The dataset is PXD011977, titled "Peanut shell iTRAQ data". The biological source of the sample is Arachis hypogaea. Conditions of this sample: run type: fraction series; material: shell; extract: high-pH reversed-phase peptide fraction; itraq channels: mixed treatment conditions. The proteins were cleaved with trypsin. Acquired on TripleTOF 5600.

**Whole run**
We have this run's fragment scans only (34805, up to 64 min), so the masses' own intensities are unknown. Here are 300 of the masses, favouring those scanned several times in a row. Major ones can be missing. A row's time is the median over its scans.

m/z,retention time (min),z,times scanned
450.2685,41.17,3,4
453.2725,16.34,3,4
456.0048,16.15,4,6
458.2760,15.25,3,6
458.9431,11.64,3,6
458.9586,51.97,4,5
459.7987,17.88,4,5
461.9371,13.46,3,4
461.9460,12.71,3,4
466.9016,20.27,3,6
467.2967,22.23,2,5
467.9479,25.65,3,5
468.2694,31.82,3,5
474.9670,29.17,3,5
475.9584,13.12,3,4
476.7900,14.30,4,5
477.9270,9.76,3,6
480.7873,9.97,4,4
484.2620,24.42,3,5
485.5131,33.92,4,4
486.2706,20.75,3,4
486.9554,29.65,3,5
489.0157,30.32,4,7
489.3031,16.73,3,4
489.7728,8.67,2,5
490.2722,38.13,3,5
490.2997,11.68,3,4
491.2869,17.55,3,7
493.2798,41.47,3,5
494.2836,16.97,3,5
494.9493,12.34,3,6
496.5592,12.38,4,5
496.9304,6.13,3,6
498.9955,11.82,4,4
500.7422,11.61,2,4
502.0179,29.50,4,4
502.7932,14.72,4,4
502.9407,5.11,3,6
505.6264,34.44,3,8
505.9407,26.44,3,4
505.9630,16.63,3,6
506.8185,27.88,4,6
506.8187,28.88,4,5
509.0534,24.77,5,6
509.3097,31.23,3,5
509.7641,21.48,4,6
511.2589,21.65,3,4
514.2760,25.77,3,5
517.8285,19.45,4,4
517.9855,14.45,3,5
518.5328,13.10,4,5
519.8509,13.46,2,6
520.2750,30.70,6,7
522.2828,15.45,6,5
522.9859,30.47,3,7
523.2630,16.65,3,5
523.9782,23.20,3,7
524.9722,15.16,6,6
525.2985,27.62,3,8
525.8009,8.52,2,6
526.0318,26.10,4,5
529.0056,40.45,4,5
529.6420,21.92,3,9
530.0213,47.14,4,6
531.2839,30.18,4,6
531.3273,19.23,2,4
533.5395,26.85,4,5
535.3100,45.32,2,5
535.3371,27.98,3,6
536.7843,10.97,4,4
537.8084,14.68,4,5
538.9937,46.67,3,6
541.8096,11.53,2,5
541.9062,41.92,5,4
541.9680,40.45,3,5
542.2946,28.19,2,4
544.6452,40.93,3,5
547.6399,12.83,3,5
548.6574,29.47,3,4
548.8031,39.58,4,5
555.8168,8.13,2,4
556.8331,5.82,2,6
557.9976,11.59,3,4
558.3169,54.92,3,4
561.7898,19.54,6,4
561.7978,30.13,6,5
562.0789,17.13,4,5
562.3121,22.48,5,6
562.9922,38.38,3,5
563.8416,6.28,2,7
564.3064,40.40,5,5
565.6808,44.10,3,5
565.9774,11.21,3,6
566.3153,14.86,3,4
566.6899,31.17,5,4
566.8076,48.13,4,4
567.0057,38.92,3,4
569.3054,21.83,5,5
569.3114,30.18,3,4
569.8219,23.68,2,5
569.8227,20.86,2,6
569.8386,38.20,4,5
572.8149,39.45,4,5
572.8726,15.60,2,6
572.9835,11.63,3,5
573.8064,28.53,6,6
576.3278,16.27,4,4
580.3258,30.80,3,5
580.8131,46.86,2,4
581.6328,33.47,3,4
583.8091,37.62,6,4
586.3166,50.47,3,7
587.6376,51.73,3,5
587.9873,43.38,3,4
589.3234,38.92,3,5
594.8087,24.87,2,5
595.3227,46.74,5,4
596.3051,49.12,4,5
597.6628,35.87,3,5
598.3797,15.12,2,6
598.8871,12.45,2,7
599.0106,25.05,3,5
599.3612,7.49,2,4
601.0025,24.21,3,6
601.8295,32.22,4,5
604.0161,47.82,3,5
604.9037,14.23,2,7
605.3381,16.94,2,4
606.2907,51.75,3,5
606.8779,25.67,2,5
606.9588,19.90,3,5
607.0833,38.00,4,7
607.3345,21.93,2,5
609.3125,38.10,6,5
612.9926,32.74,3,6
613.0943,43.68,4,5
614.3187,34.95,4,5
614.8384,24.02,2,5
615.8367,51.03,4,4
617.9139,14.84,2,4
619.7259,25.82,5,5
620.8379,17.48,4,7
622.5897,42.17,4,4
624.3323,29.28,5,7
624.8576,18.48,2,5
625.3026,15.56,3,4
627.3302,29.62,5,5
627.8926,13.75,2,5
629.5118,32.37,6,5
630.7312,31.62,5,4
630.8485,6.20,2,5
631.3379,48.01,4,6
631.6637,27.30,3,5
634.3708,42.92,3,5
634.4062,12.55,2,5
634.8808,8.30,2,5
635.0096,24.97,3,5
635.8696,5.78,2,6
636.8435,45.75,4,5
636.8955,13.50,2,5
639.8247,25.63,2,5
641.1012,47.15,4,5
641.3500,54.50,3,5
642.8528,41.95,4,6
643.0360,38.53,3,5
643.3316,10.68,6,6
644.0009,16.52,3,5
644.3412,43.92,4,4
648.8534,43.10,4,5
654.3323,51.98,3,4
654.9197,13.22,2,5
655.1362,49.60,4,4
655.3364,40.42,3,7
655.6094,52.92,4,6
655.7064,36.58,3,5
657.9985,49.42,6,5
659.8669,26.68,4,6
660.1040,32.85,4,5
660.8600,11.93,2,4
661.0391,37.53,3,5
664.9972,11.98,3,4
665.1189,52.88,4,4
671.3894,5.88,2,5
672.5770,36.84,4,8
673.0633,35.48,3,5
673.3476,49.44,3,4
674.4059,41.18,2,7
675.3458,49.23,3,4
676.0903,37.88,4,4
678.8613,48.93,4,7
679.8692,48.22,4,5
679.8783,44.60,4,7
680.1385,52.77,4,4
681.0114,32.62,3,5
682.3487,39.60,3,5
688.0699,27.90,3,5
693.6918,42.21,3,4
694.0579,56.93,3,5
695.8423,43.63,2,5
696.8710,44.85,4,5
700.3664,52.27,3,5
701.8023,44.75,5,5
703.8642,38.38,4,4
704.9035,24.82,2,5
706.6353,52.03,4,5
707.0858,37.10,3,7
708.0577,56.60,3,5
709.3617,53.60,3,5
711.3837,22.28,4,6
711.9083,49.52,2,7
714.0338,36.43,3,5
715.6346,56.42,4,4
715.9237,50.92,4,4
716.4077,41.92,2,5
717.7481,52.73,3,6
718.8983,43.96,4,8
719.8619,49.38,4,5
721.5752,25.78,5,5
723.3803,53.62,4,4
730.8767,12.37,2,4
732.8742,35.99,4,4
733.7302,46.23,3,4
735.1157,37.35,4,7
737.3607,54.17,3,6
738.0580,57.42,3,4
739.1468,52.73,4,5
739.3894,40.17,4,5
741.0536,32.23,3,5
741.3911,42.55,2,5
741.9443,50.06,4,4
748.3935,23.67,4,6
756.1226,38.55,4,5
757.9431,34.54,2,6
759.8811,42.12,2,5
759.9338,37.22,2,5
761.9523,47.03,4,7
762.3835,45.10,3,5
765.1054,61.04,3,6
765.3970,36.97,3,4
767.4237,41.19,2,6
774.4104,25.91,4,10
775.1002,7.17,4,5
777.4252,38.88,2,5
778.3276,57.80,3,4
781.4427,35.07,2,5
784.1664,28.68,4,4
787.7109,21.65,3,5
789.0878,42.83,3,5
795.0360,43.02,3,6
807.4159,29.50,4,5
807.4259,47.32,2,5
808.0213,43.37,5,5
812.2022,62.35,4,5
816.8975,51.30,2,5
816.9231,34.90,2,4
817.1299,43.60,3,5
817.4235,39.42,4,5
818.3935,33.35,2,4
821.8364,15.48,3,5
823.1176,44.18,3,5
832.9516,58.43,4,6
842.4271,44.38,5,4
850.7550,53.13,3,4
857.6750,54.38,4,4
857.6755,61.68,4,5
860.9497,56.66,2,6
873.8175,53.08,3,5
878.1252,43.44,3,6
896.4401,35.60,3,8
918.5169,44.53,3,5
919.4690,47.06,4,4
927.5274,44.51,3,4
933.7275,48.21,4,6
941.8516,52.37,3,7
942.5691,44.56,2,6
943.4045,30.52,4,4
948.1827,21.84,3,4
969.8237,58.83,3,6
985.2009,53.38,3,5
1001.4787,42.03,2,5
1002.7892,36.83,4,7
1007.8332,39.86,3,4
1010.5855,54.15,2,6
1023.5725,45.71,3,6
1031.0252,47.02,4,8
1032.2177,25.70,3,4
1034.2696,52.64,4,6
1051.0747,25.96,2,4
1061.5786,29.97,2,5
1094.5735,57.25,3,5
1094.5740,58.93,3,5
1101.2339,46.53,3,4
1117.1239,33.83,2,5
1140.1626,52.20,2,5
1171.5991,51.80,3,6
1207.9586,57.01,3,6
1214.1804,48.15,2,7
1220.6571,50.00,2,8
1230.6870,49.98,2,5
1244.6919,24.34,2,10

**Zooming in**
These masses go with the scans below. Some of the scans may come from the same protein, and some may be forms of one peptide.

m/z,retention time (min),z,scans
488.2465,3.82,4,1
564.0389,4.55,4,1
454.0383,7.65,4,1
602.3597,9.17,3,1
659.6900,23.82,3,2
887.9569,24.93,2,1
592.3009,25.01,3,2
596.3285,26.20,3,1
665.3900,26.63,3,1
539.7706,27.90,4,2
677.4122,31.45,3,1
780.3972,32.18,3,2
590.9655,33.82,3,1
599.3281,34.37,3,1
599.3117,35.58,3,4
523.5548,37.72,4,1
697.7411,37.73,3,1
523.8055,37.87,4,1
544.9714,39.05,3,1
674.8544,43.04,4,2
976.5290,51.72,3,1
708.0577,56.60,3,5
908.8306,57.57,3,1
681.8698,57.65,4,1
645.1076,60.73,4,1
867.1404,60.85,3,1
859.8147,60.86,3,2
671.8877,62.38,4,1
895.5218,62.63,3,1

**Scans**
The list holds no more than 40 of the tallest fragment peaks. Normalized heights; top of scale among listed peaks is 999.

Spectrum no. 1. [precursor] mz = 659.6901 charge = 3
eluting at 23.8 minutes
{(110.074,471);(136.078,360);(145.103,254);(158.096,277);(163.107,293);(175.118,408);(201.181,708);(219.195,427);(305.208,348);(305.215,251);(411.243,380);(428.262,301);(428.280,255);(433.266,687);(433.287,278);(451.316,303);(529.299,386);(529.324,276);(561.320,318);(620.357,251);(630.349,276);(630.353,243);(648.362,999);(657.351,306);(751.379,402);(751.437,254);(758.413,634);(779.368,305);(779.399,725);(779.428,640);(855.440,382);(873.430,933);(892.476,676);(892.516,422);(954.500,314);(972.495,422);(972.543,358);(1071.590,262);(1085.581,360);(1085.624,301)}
What each peak is:
175.118,y1
428.262,y4
529.299,y5
657.351,y6
758.413,y7
873.430,y8
972.495,y9
1085.581,y10
433.266,b1
561.320,b2
648.362,b3
779.399,b4
892.476,b5
411.243,y4-NH3
855.440,y8-H2O
954.500,y9-H2O
630.353,b3-H2O
620.357,a3
305.208,intact tag
Matches:
  [iTRAQ8plex]-QQSMILVDTQTPGVR (firm)

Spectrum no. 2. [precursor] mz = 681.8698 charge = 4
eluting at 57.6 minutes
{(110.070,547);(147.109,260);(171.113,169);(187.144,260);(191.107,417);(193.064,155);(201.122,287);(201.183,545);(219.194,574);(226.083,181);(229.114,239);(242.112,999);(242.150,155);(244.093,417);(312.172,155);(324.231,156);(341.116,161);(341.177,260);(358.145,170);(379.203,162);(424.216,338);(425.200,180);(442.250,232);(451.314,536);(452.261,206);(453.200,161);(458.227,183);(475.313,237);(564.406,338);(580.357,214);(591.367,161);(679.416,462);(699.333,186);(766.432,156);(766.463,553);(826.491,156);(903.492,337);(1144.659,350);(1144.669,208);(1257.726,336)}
What each peak is:
451.314,y1
564.406,y2
679.416,y3
766.463,y4
452.261,y5 2+
1144.659,y8
1257.726,y9
242.112,b2
341.177,b3
424.216,b4-H2O
425.200,b4-NH3
171.113,internal-IG
201.122,internal-VT
226.083,internal-NE-H2O
242.150,internal-IGA
244.093,internal-NE
110.070,imm H
Matches:
  [Acetyl]-AQVTINENEVDIVIGALHSDLK[iTRAQ8plex] (good)

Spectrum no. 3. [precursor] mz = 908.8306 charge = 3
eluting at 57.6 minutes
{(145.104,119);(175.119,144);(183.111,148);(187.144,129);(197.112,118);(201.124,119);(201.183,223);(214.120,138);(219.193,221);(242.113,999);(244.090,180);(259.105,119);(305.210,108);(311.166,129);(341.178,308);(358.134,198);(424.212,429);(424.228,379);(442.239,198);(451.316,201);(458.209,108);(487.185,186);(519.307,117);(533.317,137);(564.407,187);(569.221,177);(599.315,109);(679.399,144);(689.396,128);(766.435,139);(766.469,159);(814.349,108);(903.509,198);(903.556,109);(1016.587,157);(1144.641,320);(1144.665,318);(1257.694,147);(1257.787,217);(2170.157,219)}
Same neutral mass as scan 2, in a different charge state and at about the same time. Recurring here: that scan's b2, b3, y1, y2, y4 and y8.
What each peak is:
451.316,y1
564.407,y2
766.469,y4
903.509,y5
1016.587,y6
1144.665,y8
2170.157,y17
242.113,b2
341.178,b3
424.212,b4-H2O
214.120,a2
183.111,internal-VT-H2O
201.124,internal-VT
244.090,internal-NE
358.134,internal-NEN
305.210,intact tag
Matches:
  [Acetyl]-AQVTINENEVDIVIGALHSDLK[iTRAQ8plex] (good)

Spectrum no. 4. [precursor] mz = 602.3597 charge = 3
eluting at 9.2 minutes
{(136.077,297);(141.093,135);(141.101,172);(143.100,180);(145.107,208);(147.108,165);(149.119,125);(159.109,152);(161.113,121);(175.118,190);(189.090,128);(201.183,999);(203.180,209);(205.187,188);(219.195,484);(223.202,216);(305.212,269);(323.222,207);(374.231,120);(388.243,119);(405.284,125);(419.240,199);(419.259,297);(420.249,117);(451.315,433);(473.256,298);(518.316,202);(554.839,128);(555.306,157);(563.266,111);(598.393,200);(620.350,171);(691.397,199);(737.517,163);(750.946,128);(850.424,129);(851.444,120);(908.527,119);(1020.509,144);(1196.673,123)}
What each peak is:
451.315,y1
598.393,y2
737.517,b1
305.212,intact tag
Matches:
  [iTRAQ8plex]-K[iTRAQ8plex]C[Carbamidomethyl]PNVFK[iTRAQ8plex] (tentative)

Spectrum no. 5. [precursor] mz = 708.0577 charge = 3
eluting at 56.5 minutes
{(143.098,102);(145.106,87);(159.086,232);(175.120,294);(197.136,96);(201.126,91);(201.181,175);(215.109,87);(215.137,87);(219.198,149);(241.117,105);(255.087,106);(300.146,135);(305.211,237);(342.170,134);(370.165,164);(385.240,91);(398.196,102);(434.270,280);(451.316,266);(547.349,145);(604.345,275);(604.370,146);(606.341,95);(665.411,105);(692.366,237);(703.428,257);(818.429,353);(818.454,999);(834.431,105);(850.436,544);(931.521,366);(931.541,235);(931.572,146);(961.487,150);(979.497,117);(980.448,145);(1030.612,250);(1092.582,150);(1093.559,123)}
What each peak is:
175.120,y1
692.366,y6
850.436,y8
979.497,y9
1092.582,y10
547.349,b2
604.370,b3
703.428,b4
818.454,b5
931.541,b6
1030.612,b7
961.487,y9-H2O
305.211,intact tag
Matches:
  [iTRAQ8plex]-ELGVDLVIEGTGVFVDR (firm)

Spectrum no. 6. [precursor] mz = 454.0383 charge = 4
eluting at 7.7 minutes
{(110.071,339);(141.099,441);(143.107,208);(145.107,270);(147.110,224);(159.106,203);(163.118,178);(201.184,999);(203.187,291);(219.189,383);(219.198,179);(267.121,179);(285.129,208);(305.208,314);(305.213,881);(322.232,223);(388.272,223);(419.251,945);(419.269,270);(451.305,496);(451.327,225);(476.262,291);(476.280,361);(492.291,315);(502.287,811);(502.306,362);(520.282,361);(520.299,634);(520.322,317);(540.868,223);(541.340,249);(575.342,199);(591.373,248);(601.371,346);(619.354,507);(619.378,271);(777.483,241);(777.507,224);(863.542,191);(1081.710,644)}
What each peak is:
1081.710,y4
419.251,b1
520.299,b2
619.378,b3
502.287,b2-H2O
601.371,b3-H2O
591.373,a3
305.213,intact tag
Matches:
  [iTRAQ8plex]-NTVIPTK[iTRAQ8plex]K[iTRAQ8plex] (firm)

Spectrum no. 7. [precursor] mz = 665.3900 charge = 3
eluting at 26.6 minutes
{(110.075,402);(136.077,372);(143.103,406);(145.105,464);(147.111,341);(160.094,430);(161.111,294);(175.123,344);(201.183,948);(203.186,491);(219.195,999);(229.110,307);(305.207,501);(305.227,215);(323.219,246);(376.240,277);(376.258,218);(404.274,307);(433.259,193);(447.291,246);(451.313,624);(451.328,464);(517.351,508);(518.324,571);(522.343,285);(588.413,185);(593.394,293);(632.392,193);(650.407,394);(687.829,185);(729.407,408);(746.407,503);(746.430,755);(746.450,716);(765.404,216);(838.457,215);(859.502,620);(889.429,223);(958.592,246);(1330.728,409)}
What each peak is:
451.313,y1
593.394,y3
650.407,y4
376.240,y5 2+
447.291,b2
518.324,b3
746.430,b5
958.592,b7
729.407,b5-NH3
Matches:
  [iTRAQ8plex]-AAALN[Deamidated]IVPTSTGAAK[iTRAQ8plex] (tentative)

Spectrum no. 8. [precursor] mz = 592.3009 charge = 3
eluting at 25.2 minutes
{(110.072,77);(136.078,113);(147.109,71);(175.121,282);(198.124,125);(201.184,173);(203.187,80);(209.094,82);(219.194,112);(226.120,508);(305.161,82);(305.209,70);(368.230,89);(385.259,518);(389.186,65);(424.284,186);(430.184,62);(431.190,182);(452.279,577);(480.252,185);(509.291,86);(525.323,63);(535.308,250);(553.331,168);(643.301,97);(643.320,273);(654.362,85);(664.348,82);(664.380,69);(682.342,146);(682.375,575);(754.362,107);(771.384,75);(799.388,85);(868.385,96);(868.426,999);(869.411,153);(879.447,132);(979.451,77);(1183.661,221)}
What each peak is:
175.121,y1
480.252,y4
643.320,y5
771.384,y6
868.426,y7
452.279,b1
553.331,b2
682.375,b3
305.161,y2-NH3
754.362,y6-NH3
979.451,y8-NH3
535.308,b2-H2O
664.348,b3-H2O
424.284,a1
198.124,internal-PQ-CO
226.120,internal-PQ
389.186,internal-PQY
136.078,imm Y
Matches:
  [iTRAQ8plex]-FTEPQPQYSAFR (firm)

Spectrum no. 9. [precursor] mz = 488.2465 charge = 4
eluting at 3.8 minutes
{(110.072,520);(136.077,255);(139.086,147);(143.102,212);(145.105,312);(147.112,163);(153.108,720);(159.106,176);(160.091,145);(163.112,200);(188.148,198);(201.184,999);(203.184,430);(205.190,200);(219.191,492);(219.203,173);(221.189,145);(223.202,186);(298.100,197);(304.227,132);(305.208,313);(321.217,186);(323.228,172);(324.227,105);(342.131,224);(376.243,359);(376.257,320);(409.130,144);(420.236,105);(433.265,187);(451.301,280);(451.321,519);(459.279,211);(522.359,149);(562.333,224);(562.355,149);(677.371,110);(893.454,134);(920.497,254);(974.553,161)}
What each peak is:
451.321,y1
920.497,y5
376.243,b1
893.454,b5
562.355,y2-NH3
677.371,y3-NH3
459.279,b2-H2O
342.131,internal-PED
110.072,imm H
Matches:
  [iTRAQ8plex]-ATQQC[Carbamidomethyl]HPEDQK[iTRAQ8plex] (tentative)

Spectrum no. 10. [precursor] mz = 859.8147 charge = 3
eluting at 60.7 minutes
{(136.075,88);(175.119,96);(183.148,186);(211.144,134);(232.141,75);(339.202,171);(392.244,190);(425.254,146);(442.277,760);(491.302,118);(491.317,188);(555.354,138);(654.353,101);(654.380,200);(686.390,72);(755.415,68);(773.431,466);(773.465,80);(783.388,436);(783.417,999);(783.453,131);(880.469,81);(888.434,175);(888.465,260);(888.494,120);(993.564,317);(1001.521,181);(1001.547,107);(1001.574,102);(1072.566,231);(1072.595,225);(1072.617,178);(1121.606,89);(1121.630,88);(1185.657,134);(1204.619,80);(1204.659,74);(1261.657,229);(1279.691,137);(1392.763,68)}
What each peak is:
175.119,y1
232.141,y2
442.277,y4
555.354,y5
686.390,y6
773.431,y7
888.465,y8
1001.547,y9
1072.595,y10
1185.657,y11
392.244,b1
491.317,b2
654.380,b3
783.417,b4
880.469,b5
993.564,b6
1121.606,b7
1279.691,b9
1392.763,b10
425.254,y4-NH3
755.415,y7-H2O
1204.659,b8-H2O
1261.657,b9-H2O
183.148,internal-PL-CO
211.144,internal-PL
339.202,internal-PLQ
136.075,imm Y
Matches:
  [iTRAQ8plex]-SVYEPLQTGLIAIDSMIPIGR (firm)

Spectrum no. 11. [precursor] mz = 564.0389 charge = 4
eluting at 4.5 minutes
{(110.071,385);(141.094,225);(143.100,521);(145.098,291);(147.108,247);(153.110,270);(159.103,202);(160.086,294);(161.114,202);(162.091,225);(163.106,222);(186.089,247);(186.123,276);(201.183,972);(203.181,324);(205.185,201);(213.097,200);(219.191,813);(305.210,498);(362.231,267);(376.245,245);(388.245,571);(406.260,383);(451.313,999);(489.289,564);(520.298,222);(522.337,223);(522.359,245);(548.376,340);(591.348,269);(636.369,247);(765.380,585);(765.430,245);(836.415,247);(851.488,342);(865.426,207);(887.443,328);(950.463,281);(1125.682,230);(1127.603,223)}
What each peak is:
451.313,y1
522.359,y2
851.488,y5
406.260,b1
765.380,b4
836.415,b5
950.463,b6
865.426,y13-NH3 2+
489.289,b2-H2O
110.071,imm H
305.210,intact tag
Matches:
  [iTRAQ8plex]-TTEEANVTDHSNQAK[iTRAQ8plex] (firm)

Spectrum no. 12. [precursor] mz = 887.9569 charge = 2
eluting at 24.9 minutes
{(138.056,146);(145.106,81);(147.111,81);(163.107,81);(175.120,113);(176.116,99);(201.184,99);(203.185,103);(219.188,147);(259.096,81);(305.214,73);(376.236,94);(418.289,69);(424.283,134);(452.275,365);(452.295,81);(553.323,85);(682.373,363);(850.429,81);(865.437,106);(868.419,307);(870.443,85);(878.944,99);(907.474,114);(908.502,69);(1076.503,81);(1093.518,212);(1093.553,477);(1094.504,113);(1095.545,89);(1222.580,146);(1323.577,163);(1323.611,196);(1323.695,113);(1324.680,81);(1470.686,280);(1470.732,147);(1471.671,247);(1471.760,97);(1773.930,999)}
Same neutral mass as scan 8, in a different charge state and at about the same time. Recurring here: that scan's b1, b2, b3, y1 and y7.
What each peak is:
175.120,y1
868.419,y7
1093.553,y9
1222.580,y10
1323.611,y11
452.275,b1
553.323,b2
682.373,b3
907.474,b5
850.429,y7-H2O
1076.503,y9-NH3
424.283,a1
878.944,p-H2O 2+
Matches:
  [iTRAQ8plex]-FTEPQPQYSAFR (good)

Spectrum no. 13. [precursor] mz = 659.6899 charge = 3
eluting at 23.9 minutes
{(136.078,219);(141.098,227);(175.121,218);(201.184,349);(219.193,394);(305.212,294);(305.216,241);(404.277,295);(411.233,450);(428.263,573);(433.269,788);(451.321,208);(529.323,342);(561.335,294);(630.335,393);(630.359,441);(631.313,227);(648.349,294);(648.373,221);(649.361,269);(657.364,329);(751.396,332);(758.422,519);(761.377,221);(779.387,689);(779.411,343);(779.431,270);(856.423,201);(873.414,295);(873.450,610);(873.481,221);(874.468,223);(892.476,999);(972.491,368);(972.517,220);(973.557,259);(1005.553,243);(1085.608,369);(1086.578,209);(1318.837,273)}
Same precursor as scan 1 and at about the same time. Recurring here: scan 1's b3, b4, b5, y1, y4, y6, y7 and y8.
What each peak is:
175.121,y1
428.263,y4
529.323,y5
657.364,y6
758.422,y7
873.450,y8
972.517,y9
1085.608,y10
433.269,b1
561.335,b2
648.373,b3
779.411,b4
892.476,b5
1005.553,b6
411.233,y4-NH3
856.423,y8-NH3
630.359,b3-H2O
761.377,b4-H2O
874.468,b5-H2O
305.216,intact tag
Matches:
  [iTRAQ8plex]-QQSMILVDTQTPGVR (firm)

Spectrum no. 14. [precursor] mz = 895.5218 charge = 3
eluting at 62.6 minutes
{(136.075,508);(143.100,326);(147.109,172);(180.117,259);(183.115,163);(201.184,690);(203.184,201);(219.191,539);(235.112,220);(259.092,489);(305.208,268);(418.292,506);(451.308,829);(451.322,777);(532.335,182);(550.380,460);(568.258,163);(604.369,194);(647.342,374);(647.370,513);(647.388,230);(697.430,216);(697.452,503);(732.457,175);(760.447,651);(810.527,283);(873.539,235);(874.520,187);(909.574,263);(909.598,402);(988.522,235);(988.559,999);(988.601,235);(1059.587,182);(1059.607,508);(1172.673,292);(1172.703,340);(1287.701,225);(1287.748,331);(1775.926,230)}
What each peak is:
451.322,y1
550.380,y2
697.452,y3
810.527,y4
909.598,y5
418.292,b1
532.335,b2
647.370,b3
760.447,b4
873.539,b5
988.559,b6
1059.607,b7
1172.673,b8
1287.701,b9
1775.926,b13
305.208,intact tag
Matches:
  [iTRAQ8plex]-LNDLLDALDFNQVVIFVK[iTRAQ8plex] (firm)

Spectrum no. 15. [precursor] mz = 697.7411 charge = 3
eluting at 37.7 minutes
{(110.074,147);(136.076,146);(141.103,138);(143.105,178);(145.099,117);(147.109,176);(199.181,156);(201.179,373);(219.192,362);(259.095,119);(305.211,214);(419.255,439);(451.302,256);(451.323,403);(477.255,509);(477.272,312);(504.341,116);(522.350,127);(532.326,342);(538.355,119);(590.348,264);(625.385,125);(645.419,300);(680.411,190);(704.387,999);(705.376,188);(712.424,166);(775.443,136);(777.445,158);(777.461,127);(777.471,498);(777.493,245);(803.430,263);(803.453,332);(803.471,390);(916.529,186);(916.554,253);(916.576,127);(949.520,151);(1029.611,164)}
What each peak is:
451.323,y1
522.350,y2
680.411,y4
777.471,y5
949.520,y7
477.255,b2
590.348,b3
704.387,b4
803.453,b5
916.529,b6
1029.611,b7
504.341,y2-H2O
305.211,intact tag
Matches:
  [iTRAQ8plex]-GDINVLLLGDPGTAK[iTRAQ8plex] (firm)

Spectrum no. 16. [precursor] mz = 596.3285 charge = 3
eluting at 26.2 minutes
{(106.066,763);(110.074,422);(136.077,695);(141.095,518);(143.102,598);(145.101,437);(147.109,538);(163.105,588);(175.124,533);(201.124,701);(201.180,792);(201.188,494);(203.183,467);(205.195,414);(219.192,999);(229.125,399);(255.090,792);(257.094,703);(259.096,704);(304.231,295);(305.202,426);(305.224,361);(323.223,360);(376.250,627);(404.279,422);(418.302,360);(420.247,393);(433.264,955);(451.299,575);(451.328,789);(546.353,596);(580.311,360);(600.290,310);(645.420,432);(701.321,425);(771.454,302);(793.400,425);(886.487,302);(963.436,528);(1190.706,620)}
What each peak is:
376.250,b1
433.264,b2
580.311,b3
Matches:
  [iTRAQ8plex]-AGM[Oxidation]VNLALMDK[iTRAQ8plex] (tentative)

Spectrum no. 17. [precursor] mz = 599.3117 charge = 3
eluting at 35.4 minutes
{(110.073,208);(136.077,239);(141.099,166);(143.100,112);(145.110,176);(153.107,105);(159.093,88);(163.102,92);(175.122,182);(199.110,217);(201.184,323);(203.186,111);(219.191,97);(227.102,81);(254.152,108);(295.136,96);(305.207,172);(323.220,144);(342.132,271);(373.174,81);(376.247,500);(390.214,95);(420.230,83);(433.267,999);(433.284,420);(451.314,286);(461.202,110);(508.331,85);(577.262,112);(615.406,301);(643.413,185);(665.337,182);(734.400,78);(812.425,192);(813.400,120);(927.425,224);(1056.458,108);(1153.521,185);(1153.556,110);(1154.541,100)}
What each peak is:
175.122,y1
390.214,y3
665.337,y5
927.425,y7
1056.458,y8
1153.521,y9
577.262,y9 2+
376.247,b1
433.267,b2
643.413,b4
373.174,y3-NH3
615.406,a4
Matches:
  [iTRAQ8plex]-AGPIPEDFFQNTR (firm)

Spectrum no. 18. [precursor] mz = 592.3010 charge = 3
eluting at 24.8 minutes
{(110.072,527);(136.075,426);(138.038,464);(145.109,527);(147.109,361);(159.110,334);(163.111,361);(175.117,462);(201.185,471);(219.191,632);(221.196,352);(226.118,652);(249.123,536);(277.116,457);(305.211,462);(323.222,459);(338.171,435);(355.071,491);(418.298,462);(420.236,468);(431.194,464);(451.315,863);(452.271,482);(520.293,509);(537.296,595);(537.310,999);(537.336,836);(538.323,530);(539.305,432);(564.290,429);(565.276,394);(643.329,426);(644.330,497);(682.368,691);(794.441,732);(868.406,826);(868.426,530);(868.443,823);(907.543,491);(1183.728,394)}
Same precursor as scan 8 and at about the same time. The peaks in common include scan 8's b3, y1, y5 and y7.
What each peak is:
175.117,y1
643.329,y5
868.426,y7
682.368,b3
136.075,imm Y
305.211,intact tag
Matches:
  [iTRAQ8plex]-FTEPQPQYSAFR (good)

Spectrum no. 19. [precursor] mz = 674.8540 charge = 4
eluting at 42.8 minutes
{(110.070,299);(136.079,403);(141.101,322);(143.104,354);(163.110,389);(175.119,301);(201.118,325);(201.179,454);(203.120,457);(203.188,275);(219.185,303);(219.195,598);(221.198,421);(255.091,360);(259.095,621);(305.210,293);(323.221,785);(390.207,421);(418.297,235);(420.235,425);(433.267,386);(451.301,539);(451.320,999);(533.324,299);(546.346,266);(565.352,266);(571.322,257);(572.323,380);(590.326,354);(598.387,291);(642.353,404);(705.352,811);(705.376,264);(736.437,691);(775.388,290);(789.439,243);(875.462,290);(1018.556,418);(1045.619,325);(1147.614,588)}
What each peak is: -
Matches: not identified

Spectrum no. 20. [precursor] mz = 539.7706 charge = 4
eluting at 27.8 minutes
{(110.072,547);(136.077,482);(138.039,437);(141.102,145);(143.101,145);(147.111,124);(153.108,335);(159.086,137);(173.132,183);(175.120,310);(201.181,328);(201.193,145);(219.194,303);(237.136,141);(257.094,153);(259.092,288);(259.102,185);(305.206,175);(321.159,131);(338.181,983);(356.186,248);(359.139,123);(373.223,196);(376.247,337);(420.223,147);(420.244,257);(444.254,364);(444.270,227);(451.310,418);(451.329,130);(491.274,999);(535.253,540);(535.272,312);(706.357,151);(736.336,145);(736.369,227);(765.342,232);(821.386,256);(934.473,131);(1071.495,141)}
What each peak is:
175.120,y1
373.223,y3
444.254,y4
706.357,y6
821.386,y7
934.473,y8
376.247,b1
491.274,b2
736.369,b4
356.186,y3-NH3
535.272,p-H2O 4+
110.072,imm H
Matches:
  [iTRAQ8plex]-ADMNIVHHLDFDAPTR (firm)

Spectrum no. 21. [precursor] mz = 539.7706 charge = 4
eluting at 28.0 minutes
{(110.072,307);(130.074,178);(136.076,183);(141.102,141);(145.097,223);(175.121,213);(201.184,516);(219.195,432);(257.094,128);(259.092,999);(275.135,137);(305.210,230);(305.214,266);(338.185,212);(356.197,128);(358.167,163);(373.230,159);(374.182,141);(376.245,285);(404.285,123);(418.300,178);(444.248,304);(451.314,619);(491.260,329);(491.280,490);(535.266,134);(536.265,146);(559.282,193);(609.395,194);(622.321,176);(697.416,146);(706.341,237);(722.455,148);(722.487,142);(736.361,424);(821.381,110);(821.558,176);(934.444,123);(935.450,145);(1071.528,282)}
Same precursor as scan 20 and at about the same time. Recurring here: scan 20's b1, b2, b4, y1, y4, y6 and y7.
What each peak is:
175.121,y1
444.248,y4
559.282,y5
706.341,y6
821.381,y7
1071.528,y9
536.265,y9 2+
376.245,b1
491.280,b2
622.321,b3
736.361,b4
130.074,y2-NH3 2+
356.197,y3-NH3
535.266,p-H2O 4+
110.072,imm H
305.214,intact tag
Matches:
  [iTRAQ8plex]-ADMNIVHHLDFDAPTR (firm)

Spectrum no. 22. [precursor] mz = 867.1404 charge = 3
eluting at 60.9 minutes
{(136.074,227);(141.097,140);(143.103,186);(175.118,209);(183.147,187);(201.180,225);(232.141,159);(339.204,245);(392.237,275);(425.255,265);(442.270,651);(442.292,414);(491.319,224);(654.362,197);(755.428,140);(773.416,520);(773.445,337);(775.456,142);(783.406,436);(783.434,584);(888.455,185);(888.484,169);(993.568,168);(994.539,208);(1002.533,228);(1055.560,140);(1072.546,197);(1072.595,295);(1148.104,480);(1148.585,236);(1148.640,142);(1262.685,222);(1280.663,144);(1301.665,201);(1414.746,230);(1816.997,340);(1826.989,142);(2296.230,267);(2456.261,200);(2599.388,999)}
What each peak is: -
Matches: not identified

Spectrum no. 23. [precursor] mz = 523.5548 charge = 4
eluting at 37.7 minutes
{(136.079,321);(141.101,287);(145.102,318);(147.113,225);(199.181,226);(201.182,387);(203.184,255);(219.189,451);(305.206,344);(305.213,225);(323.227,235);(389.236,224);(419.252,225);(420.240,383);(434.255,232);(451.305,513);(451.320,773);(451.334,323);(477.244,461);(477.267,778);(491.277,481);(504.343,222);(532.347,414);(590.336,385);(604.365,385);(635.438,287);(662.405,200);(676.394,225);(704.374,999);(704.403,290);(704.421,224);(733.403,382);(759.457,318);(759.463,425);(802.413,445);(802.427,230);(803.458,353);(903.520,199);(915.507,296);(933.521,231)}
Same neutral mass as scan 15, in a different charge state and at about the same time. The peaks in common include that scan's b3, b4, b5 and y1.
What each peak is:
451.320,y1
389.236,y5 2+
477.267,b2
590.336,b3
704.374,b4
803.458,b5
504.343,y2-H2O
662.405,y4-H2O
759.463,y5-H2O
305.213,intact tag
Matches:
  [iTRAQ8plex]-GDINVLLLGDPGTAK[iTRAQ8plex] (good)

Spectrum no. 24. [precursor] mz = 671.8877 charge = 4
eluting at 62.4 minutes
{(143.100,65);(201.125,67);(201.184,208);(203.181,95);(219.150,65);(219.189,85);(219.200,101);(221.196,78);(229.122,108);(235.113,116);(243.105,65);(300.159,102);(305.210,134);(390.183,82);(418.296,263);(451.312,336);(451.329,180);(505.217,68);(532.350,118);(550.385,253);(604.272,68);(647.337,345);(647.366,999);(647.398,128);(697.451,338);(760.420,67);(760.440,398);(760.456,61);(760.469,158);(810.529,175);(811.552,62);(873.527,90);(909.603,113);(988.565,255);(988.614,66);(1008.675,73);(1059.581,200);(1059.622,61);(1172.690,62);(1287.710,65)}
Same neutral mass as scan 14, at another charge and at about the same time. The peaks in common include that scan's b6, b8, b9, y1, y2, y3, y4 and y5.
What each peak is:
451.312,y1
550.385,y2
697.451,y3
810.529,y4
909.603,y5
1008.675,y6
418.296,b1
532.350,b2
647.366,b3
760.456,b4
873.527,b5
988.565,b6
1059.581,b7
1172.690,b8
1287.710,b9
305.210,intact tag
Matches:
  [iTRAQ8plex]-LNDLLDALDFNQVVIFVK[iTRAQ8plex] (firm)

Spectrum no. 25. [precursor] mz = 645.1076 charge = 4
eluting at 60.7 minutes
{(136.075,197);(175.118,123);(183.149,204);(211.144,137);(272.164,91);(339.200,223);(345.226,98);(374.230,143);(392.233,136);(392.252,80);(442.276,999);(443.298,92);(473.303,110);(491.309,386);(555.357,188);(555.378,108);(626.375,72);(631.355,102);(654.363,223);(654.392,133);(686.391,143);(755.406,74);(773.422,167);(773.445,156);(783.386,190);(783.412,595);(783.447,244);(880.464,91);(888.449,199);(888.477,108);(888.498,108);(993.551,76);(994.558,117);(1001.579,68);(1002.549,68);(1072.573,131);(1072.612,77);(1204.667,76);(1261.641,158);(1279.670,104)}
Same neutral mass as scan 10, in a different charge state and at about the same time. Shared peaks include that scan's b9, y1, y4, y5, y6, y7, y8 and y10.
What each peak is:
175.118,y1
345.226,y3
442.276,y4
555.357,y5
686.391,y6
773.445,y7
888.449,y8
1072.573,y10
491.309,b2
654.363,b3
783.412,b4
880.464,b5
993.551,b6
1279.670,b9
755.406,y7-H2O
473.303,b2-H2O
1204.667,b8-H2O
1261.641,b9-H2O
626.375,a3
183.149,internal-PL-CO
211.144,internal-PL
339.200,internal-PLQ
136.075,imm Y
Matches:
  [iTRAQ8plex]-SVYEPLQTGLIAIDSMIPIGR (firm)

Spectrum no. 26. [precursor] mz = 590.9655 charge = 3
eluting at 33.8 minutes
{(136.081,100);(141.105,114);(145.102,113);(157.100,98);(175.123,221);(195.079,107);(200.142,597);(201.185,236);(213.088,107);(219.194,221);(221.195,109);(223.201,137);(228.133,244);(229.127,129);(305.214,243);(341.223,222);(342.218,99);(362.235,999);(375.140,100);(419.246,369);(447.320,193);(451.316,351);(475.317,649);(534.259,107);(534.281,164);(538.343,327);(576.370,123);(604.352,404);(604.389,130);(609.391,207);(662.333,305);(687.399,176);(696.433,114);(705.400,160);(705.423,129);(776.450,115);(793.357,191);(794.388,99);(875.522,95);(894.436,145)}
What each peak is:
419.246,y3
534.281,y4
662.333,y5
793.357,y6
362.235,b1
475.317,b2
604.352,b3
705.400,b4
776.450,b5
687.399,b4-H2O
447.320,a2
576.370,a3
305.214,intact tag
Matches:
  [iTRAQ8plex]-GIETATTMQDLMR (firm)

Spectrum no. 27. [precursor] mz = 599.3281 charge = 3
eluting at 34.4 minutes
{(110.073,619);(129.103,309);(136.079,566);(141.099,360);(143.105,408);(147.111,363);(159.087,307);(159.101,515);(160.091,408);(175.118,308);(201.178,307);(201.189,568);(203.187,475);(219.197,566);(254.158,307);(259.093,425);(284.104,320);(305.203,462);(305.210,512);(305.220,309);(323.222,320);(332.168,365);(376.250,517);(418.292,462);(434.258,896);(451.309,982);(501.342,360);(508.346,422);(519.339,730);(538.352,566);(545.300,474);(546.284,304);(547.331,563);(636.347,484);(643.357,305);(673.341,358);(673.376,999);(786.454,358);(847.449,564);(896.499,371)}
What each peak is:
175.118,y1
545.300,y4
673.376,y5
786.454,y6
418.292,b1
519.339,b2
896.499,b5
501.342,b2-H2O
305.210,intact tag
Matches:
  [iTRAQ8plex]-ITFTENIQELQR (firm)

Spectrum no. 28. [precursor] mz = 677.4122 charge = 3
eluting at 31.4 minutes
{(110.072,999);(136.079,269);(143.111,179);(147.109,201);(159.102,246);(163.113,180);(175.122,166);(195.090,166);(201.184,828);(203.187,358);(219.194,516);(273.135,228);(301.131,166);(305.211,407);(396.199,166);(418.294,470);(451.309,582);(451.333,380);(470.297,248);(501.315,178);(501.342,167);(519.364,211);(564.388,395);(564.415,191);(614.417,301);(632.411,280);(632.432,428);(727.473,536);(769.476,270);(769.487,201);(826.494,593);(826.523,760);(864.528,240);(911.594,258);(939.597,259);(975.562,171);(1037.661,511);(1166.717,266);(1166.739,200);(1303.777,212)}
What each peak is:
451.309,y1
727.473,y3
864.528,y4
418.294,b1
632.432,b3
769.487,b4
826.523,b5
939.597,b6
470.297,b6 2+
1166.717,b8
1303.777,b9
975.562,y5-NH3
501.342,b2-H2O
614.417,b3-H2O
911.594,a6
195.090,internal-HG
273.135,internal-HY-CO
301.131,internal-HY
110.072,imm H
136.079,imm Y
305.211,intact tag
Matches:
  [iTRAQ8plex]-LTLHGLVQHYIK[iTRAQ8plex] (firm)

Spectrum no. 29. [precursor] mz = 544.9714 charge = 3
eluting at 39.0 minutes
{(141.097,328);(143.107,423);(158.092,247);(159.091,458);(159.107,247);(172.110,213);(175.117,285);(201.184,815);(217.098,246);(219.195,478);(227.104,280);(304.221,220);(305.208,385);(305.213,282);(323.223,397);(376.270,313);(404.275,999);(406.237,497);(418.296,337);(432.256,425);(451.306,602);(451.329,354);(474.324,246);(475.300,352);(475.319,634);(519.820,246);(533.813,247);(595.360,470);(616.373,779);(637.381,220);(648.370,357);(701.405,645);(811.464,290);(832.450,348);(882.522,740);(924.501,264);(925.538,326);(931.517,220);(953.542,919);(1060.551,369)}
What each peak is:
175.117,y1
432.256,y4
616.373,y6
832.450,y8
931.517,y9
1060.551,y10
404.275,b1
475.319,b2
701.405,b4
158.092,y1-NH3
305.208,intact tag
Matches:
  [iTRAQ8plex]-VAPEVSEALSLGR at M+1 (firm)

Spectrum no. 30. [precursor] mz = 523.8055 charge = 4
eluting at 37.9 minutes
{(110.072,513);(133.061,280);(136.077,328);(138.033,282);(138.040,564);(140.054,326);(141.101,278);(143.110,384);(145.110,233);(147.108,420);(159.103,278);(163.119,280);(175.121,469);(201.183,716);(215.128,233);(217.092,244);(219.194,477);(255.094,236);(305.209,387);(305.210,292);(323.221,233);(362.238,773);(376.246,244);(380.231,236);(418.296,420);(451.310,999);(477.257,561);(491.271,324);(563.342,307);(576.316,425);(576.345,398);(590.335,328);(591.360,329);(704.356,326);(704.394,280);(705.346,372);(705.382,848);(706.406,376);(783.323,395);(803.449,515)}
What each peak is:
451.310,y1
362.238,b1
477.257,b2
590.335,b3
704.394,b4
803.449,b5
380.231,y5-H2O 2+
305.210,intact tag
Matches:
  [iTRAQ8plex]-GDINVLLLGDPGTAK[iTRAQ8plex] at M+1 (tentative)

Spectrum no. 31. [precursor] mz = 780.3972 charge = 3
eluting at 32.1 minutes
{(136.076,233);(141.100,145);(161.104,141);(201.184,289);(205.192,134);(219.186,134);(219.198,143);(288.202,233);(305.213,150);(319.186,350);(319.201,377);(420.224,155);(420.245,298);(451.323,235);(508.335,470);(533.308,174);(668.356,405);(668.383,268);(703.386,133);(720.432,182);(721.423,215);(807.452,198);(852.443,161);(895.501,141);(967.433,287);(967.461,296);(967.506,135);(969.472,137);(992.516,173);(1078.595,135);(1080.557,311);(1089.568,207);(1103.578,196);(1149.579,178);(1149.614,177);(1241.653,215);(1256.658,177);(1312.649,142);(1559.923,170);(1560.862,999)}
What each peak is:
451.323,y1
508.335,y2
668.383,y3
895.501,y5
420.245,b1
852.443,b5
967.461,b6
1080.557,b7
992.516,y6-NH3
703.386,b4-H2O
1149.579,b8-H2O
1312.649,b9-H2O
136.076,imm Y
305.213,intact tag
Matches:
  [iTRAQ8plex]-DLTSMDLSYNNLC[Carbamidomethyl]GK[iTRAQ8plex] (firm)

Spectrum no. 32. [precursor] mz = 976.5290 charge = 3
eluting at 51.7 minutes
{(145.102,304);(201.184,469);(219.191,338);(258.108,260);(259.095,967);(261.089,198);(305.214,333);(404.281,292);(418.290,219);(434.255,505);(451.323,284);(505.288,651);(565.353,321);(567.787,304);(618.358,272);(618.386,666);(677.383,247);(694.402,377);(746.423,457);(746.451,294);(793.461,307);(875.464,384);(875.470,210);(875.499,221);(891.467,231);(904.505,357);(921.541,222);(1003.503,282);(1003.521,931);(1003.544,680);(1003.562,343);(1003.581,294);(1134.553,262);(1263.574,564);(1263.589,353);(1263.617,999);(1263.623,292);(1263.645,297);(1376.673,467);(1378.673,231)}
What each peak is:
565.353,y2
694.402,y3
793.461,y4
921.541,y5
434.255,b1
505.288,b2
618.386,b3
746.423,b4
875.470,b5
1003.544,b6
1263.617,b8
677.383,y3-NH3
904.505,y5-NH3
305.214,intact tag
Matches:
  [iTRAQ8plex]-EAIQEQMEIFLLQEQVEK[iTRAQ8plex]N (firm)

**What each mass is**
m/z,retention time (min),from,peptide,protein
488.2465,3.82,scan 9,[iTRAQ8plex]-ATQQC[Carbamidomethyl]HPEDQK[iTRAQ8plex] (uncertain),"Leucine-rich repeat-containing N-terminal plant-type domain-containing protein (A0A444ZT34), if the peptide is right"
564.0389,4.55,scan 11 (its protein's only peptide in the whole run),[iTRAQ8plex]-TTEEANVTDHSNQAK[iTRAQ8plex],GrpE protein homolog (A0A445AP19) (rests on one peptide)
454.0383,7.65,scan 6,[iTRAQ8plex]-NTVIPTK[iTRAQ8plex]K[iTRAQ8plex],Luminal-binding protein (A0A444ZZY1)
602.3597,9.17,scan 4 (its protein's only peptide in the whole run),[iTRAQ8plex]-K[iTRAQ8plex]C[Carbamidomethyl]PNVFK[iTRAQ8plex] (uncertain),"Peroxidase (A0A444YBL7), if the peptide is right (rests on one peptide)"
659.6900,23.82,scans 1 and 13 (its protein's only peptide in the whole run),[iTRAQ8plex]-QQSMILVDTQTPGVR,Acyl-CoA dehydrogenase IBR3 (A0A444WQ05) (rests on one peptide)
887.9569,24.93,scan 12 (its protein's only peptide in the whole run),[iTRAQ8plex]-FTEPQPQYSAFR,Purple acid phosphatase (A0A445EMV2) (rests on one peptide)
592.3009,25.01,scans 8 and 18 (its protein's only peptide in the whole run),[iTRAQ8plex]-FTEPQPQYSAFR,Purple acid phosphatase (A0A445EMV2) (rests on one peptide)
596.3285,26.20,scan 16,[iTRAQ8plex]-AGM[Oxidation]VNLALMDK[iTRAQ8plex] (only a guess),"FAD-binding PCMH-type domain-containing protein (A0A445EDF0), if the peptide is right"
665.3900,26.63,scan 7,[iTRAQ8plex]-AAALN[Deamidated]IVPTSTGAAK[iTRAQ8plex] (only a guess),"Glyceraldehyde-3-phosphate dehydrogenase (F8UX79), if the peptide is right"
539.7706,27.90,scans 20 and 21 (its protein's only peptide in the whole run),[iTRAQ8plex]-ADMNIVHHLDFDAPTR,Nuclear pore complex protein (A0A445AP26) (rests on one peptide)
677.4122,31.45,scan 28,[iTRAQ8plex]-LTLHGLVQHYIK[iTRAQ8plex],RNA helicase (A0A445EIW8)
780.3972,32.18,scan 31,[iTRAQ8plex]-DLTSMDLSYNNLC[Carbamidomethyl]GK[iTRAQ8plex],Leucine-rich repeat-containing N-terminal plant-type domain-containing protein (A0A444ZT34)
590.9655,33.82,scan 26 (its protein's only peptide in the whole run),[iTRAQ8plex]-GIETATTMQDLMR,Bacterial surface antigen (D15) domain-containing protein (A0A445C564) (rests on one peptide)
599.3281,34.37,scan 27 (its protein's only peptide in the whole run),[iTRAQ8plex]-ITFTENIQELQR,Uncharacterized protein (A0A444ZVZ3) (rests on one peptide)
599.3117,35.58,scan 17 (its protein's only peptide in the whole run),[iTRAQ8plex]-AGPIPEDFFQNTR,Uncharacterized protein (A0A444WSZ1) (rests on one peptide)
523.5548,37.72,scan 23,[iTRAQ8plex]-GDINVLLLGDPGTAK[iTRAQ8plex],DNA replication licensing factor MCM2 (A0A445EM19)
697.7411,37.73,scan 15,[iTRAQ8plex]-GDINVLLLGDPGTAK[iTRAQ8plex],DNA replication licensing factor MCM2 (A0A445EM19)
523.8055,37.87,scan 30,[iTRAQ8plex]-GDINVLLLGDPGTAK[iTRAQ8plex] at M+1 (uncertain),"DNA replication licensing factor MCM2 (A0A445EM19), if the peptide is right"
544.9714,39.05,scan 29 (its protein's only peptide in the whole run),[iTRAQ8plex]-VAPEVSEALSLGR at M+1,Pseudouridine-5'-phosphate glycosidase (A0A444X796) (rests on one peptide)
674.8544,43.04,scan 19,unassigned,-
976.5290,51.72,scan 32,[iTRAQ8plex]-EAIQEQMEIFLLQEQVEK[iTRAQ8plex]N,atpA
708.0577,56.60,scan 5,[iTRAQ8plex]-ELGVDLVIEGTGVFVDR,Glyceraldehyde-3-phosphate dehydrogenase (F8UX79)
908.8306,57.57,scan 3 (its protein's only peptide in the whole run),[Acetyl]-AQVTINENEVDIVIGALHSDLK[iTRAQ8plex],UDP-arabinopyranose mutase (A0A445DCU5) (rests on one peptide)
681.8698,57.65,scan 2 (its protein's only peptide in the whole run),[Acetyl]-AQVTINENEVDIVIGALHSDLK[iTRAQ8plex],UDP-arabinopyranose mutase (A0A445DCU5) (rests on one peptide)
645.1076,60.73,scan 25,[iTRAQ8plex]-SVYEPLQTGLIAIDSMIPIGR,atpA
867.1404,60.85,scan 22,unassigned,-
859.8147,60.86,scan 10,[iTRAQ8plex]-SVYEPLQTGLIAIDSMIPIGR,atpA
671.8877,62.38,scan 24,[iTRAQ8plex]-LNDLLDALDFNQVVIFVK[iTRAQ8plex],RNA helicase (A0A445EIW8)
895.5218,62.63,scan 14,[iTRAQ8plex]-LNDLLDALDFNQVVIFVK[iTRAQ8plex],RNA helicase (A0A445EIW8)

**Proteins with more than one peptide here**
- Scans 10, 25 and 32: 2 peptides of ATP synthase subunit alpha, chloroplastic (atpA, A0A191UJ70). These scans cover residues 142-162 and 492-510 of its 510 residues.
- Scans 14, 24 and 28: 2 peptides of RNA helicase (Ahy_A02g009950, A0A445EIW8). These scans cover residues 765-776 and 786-803 of its 948 residues.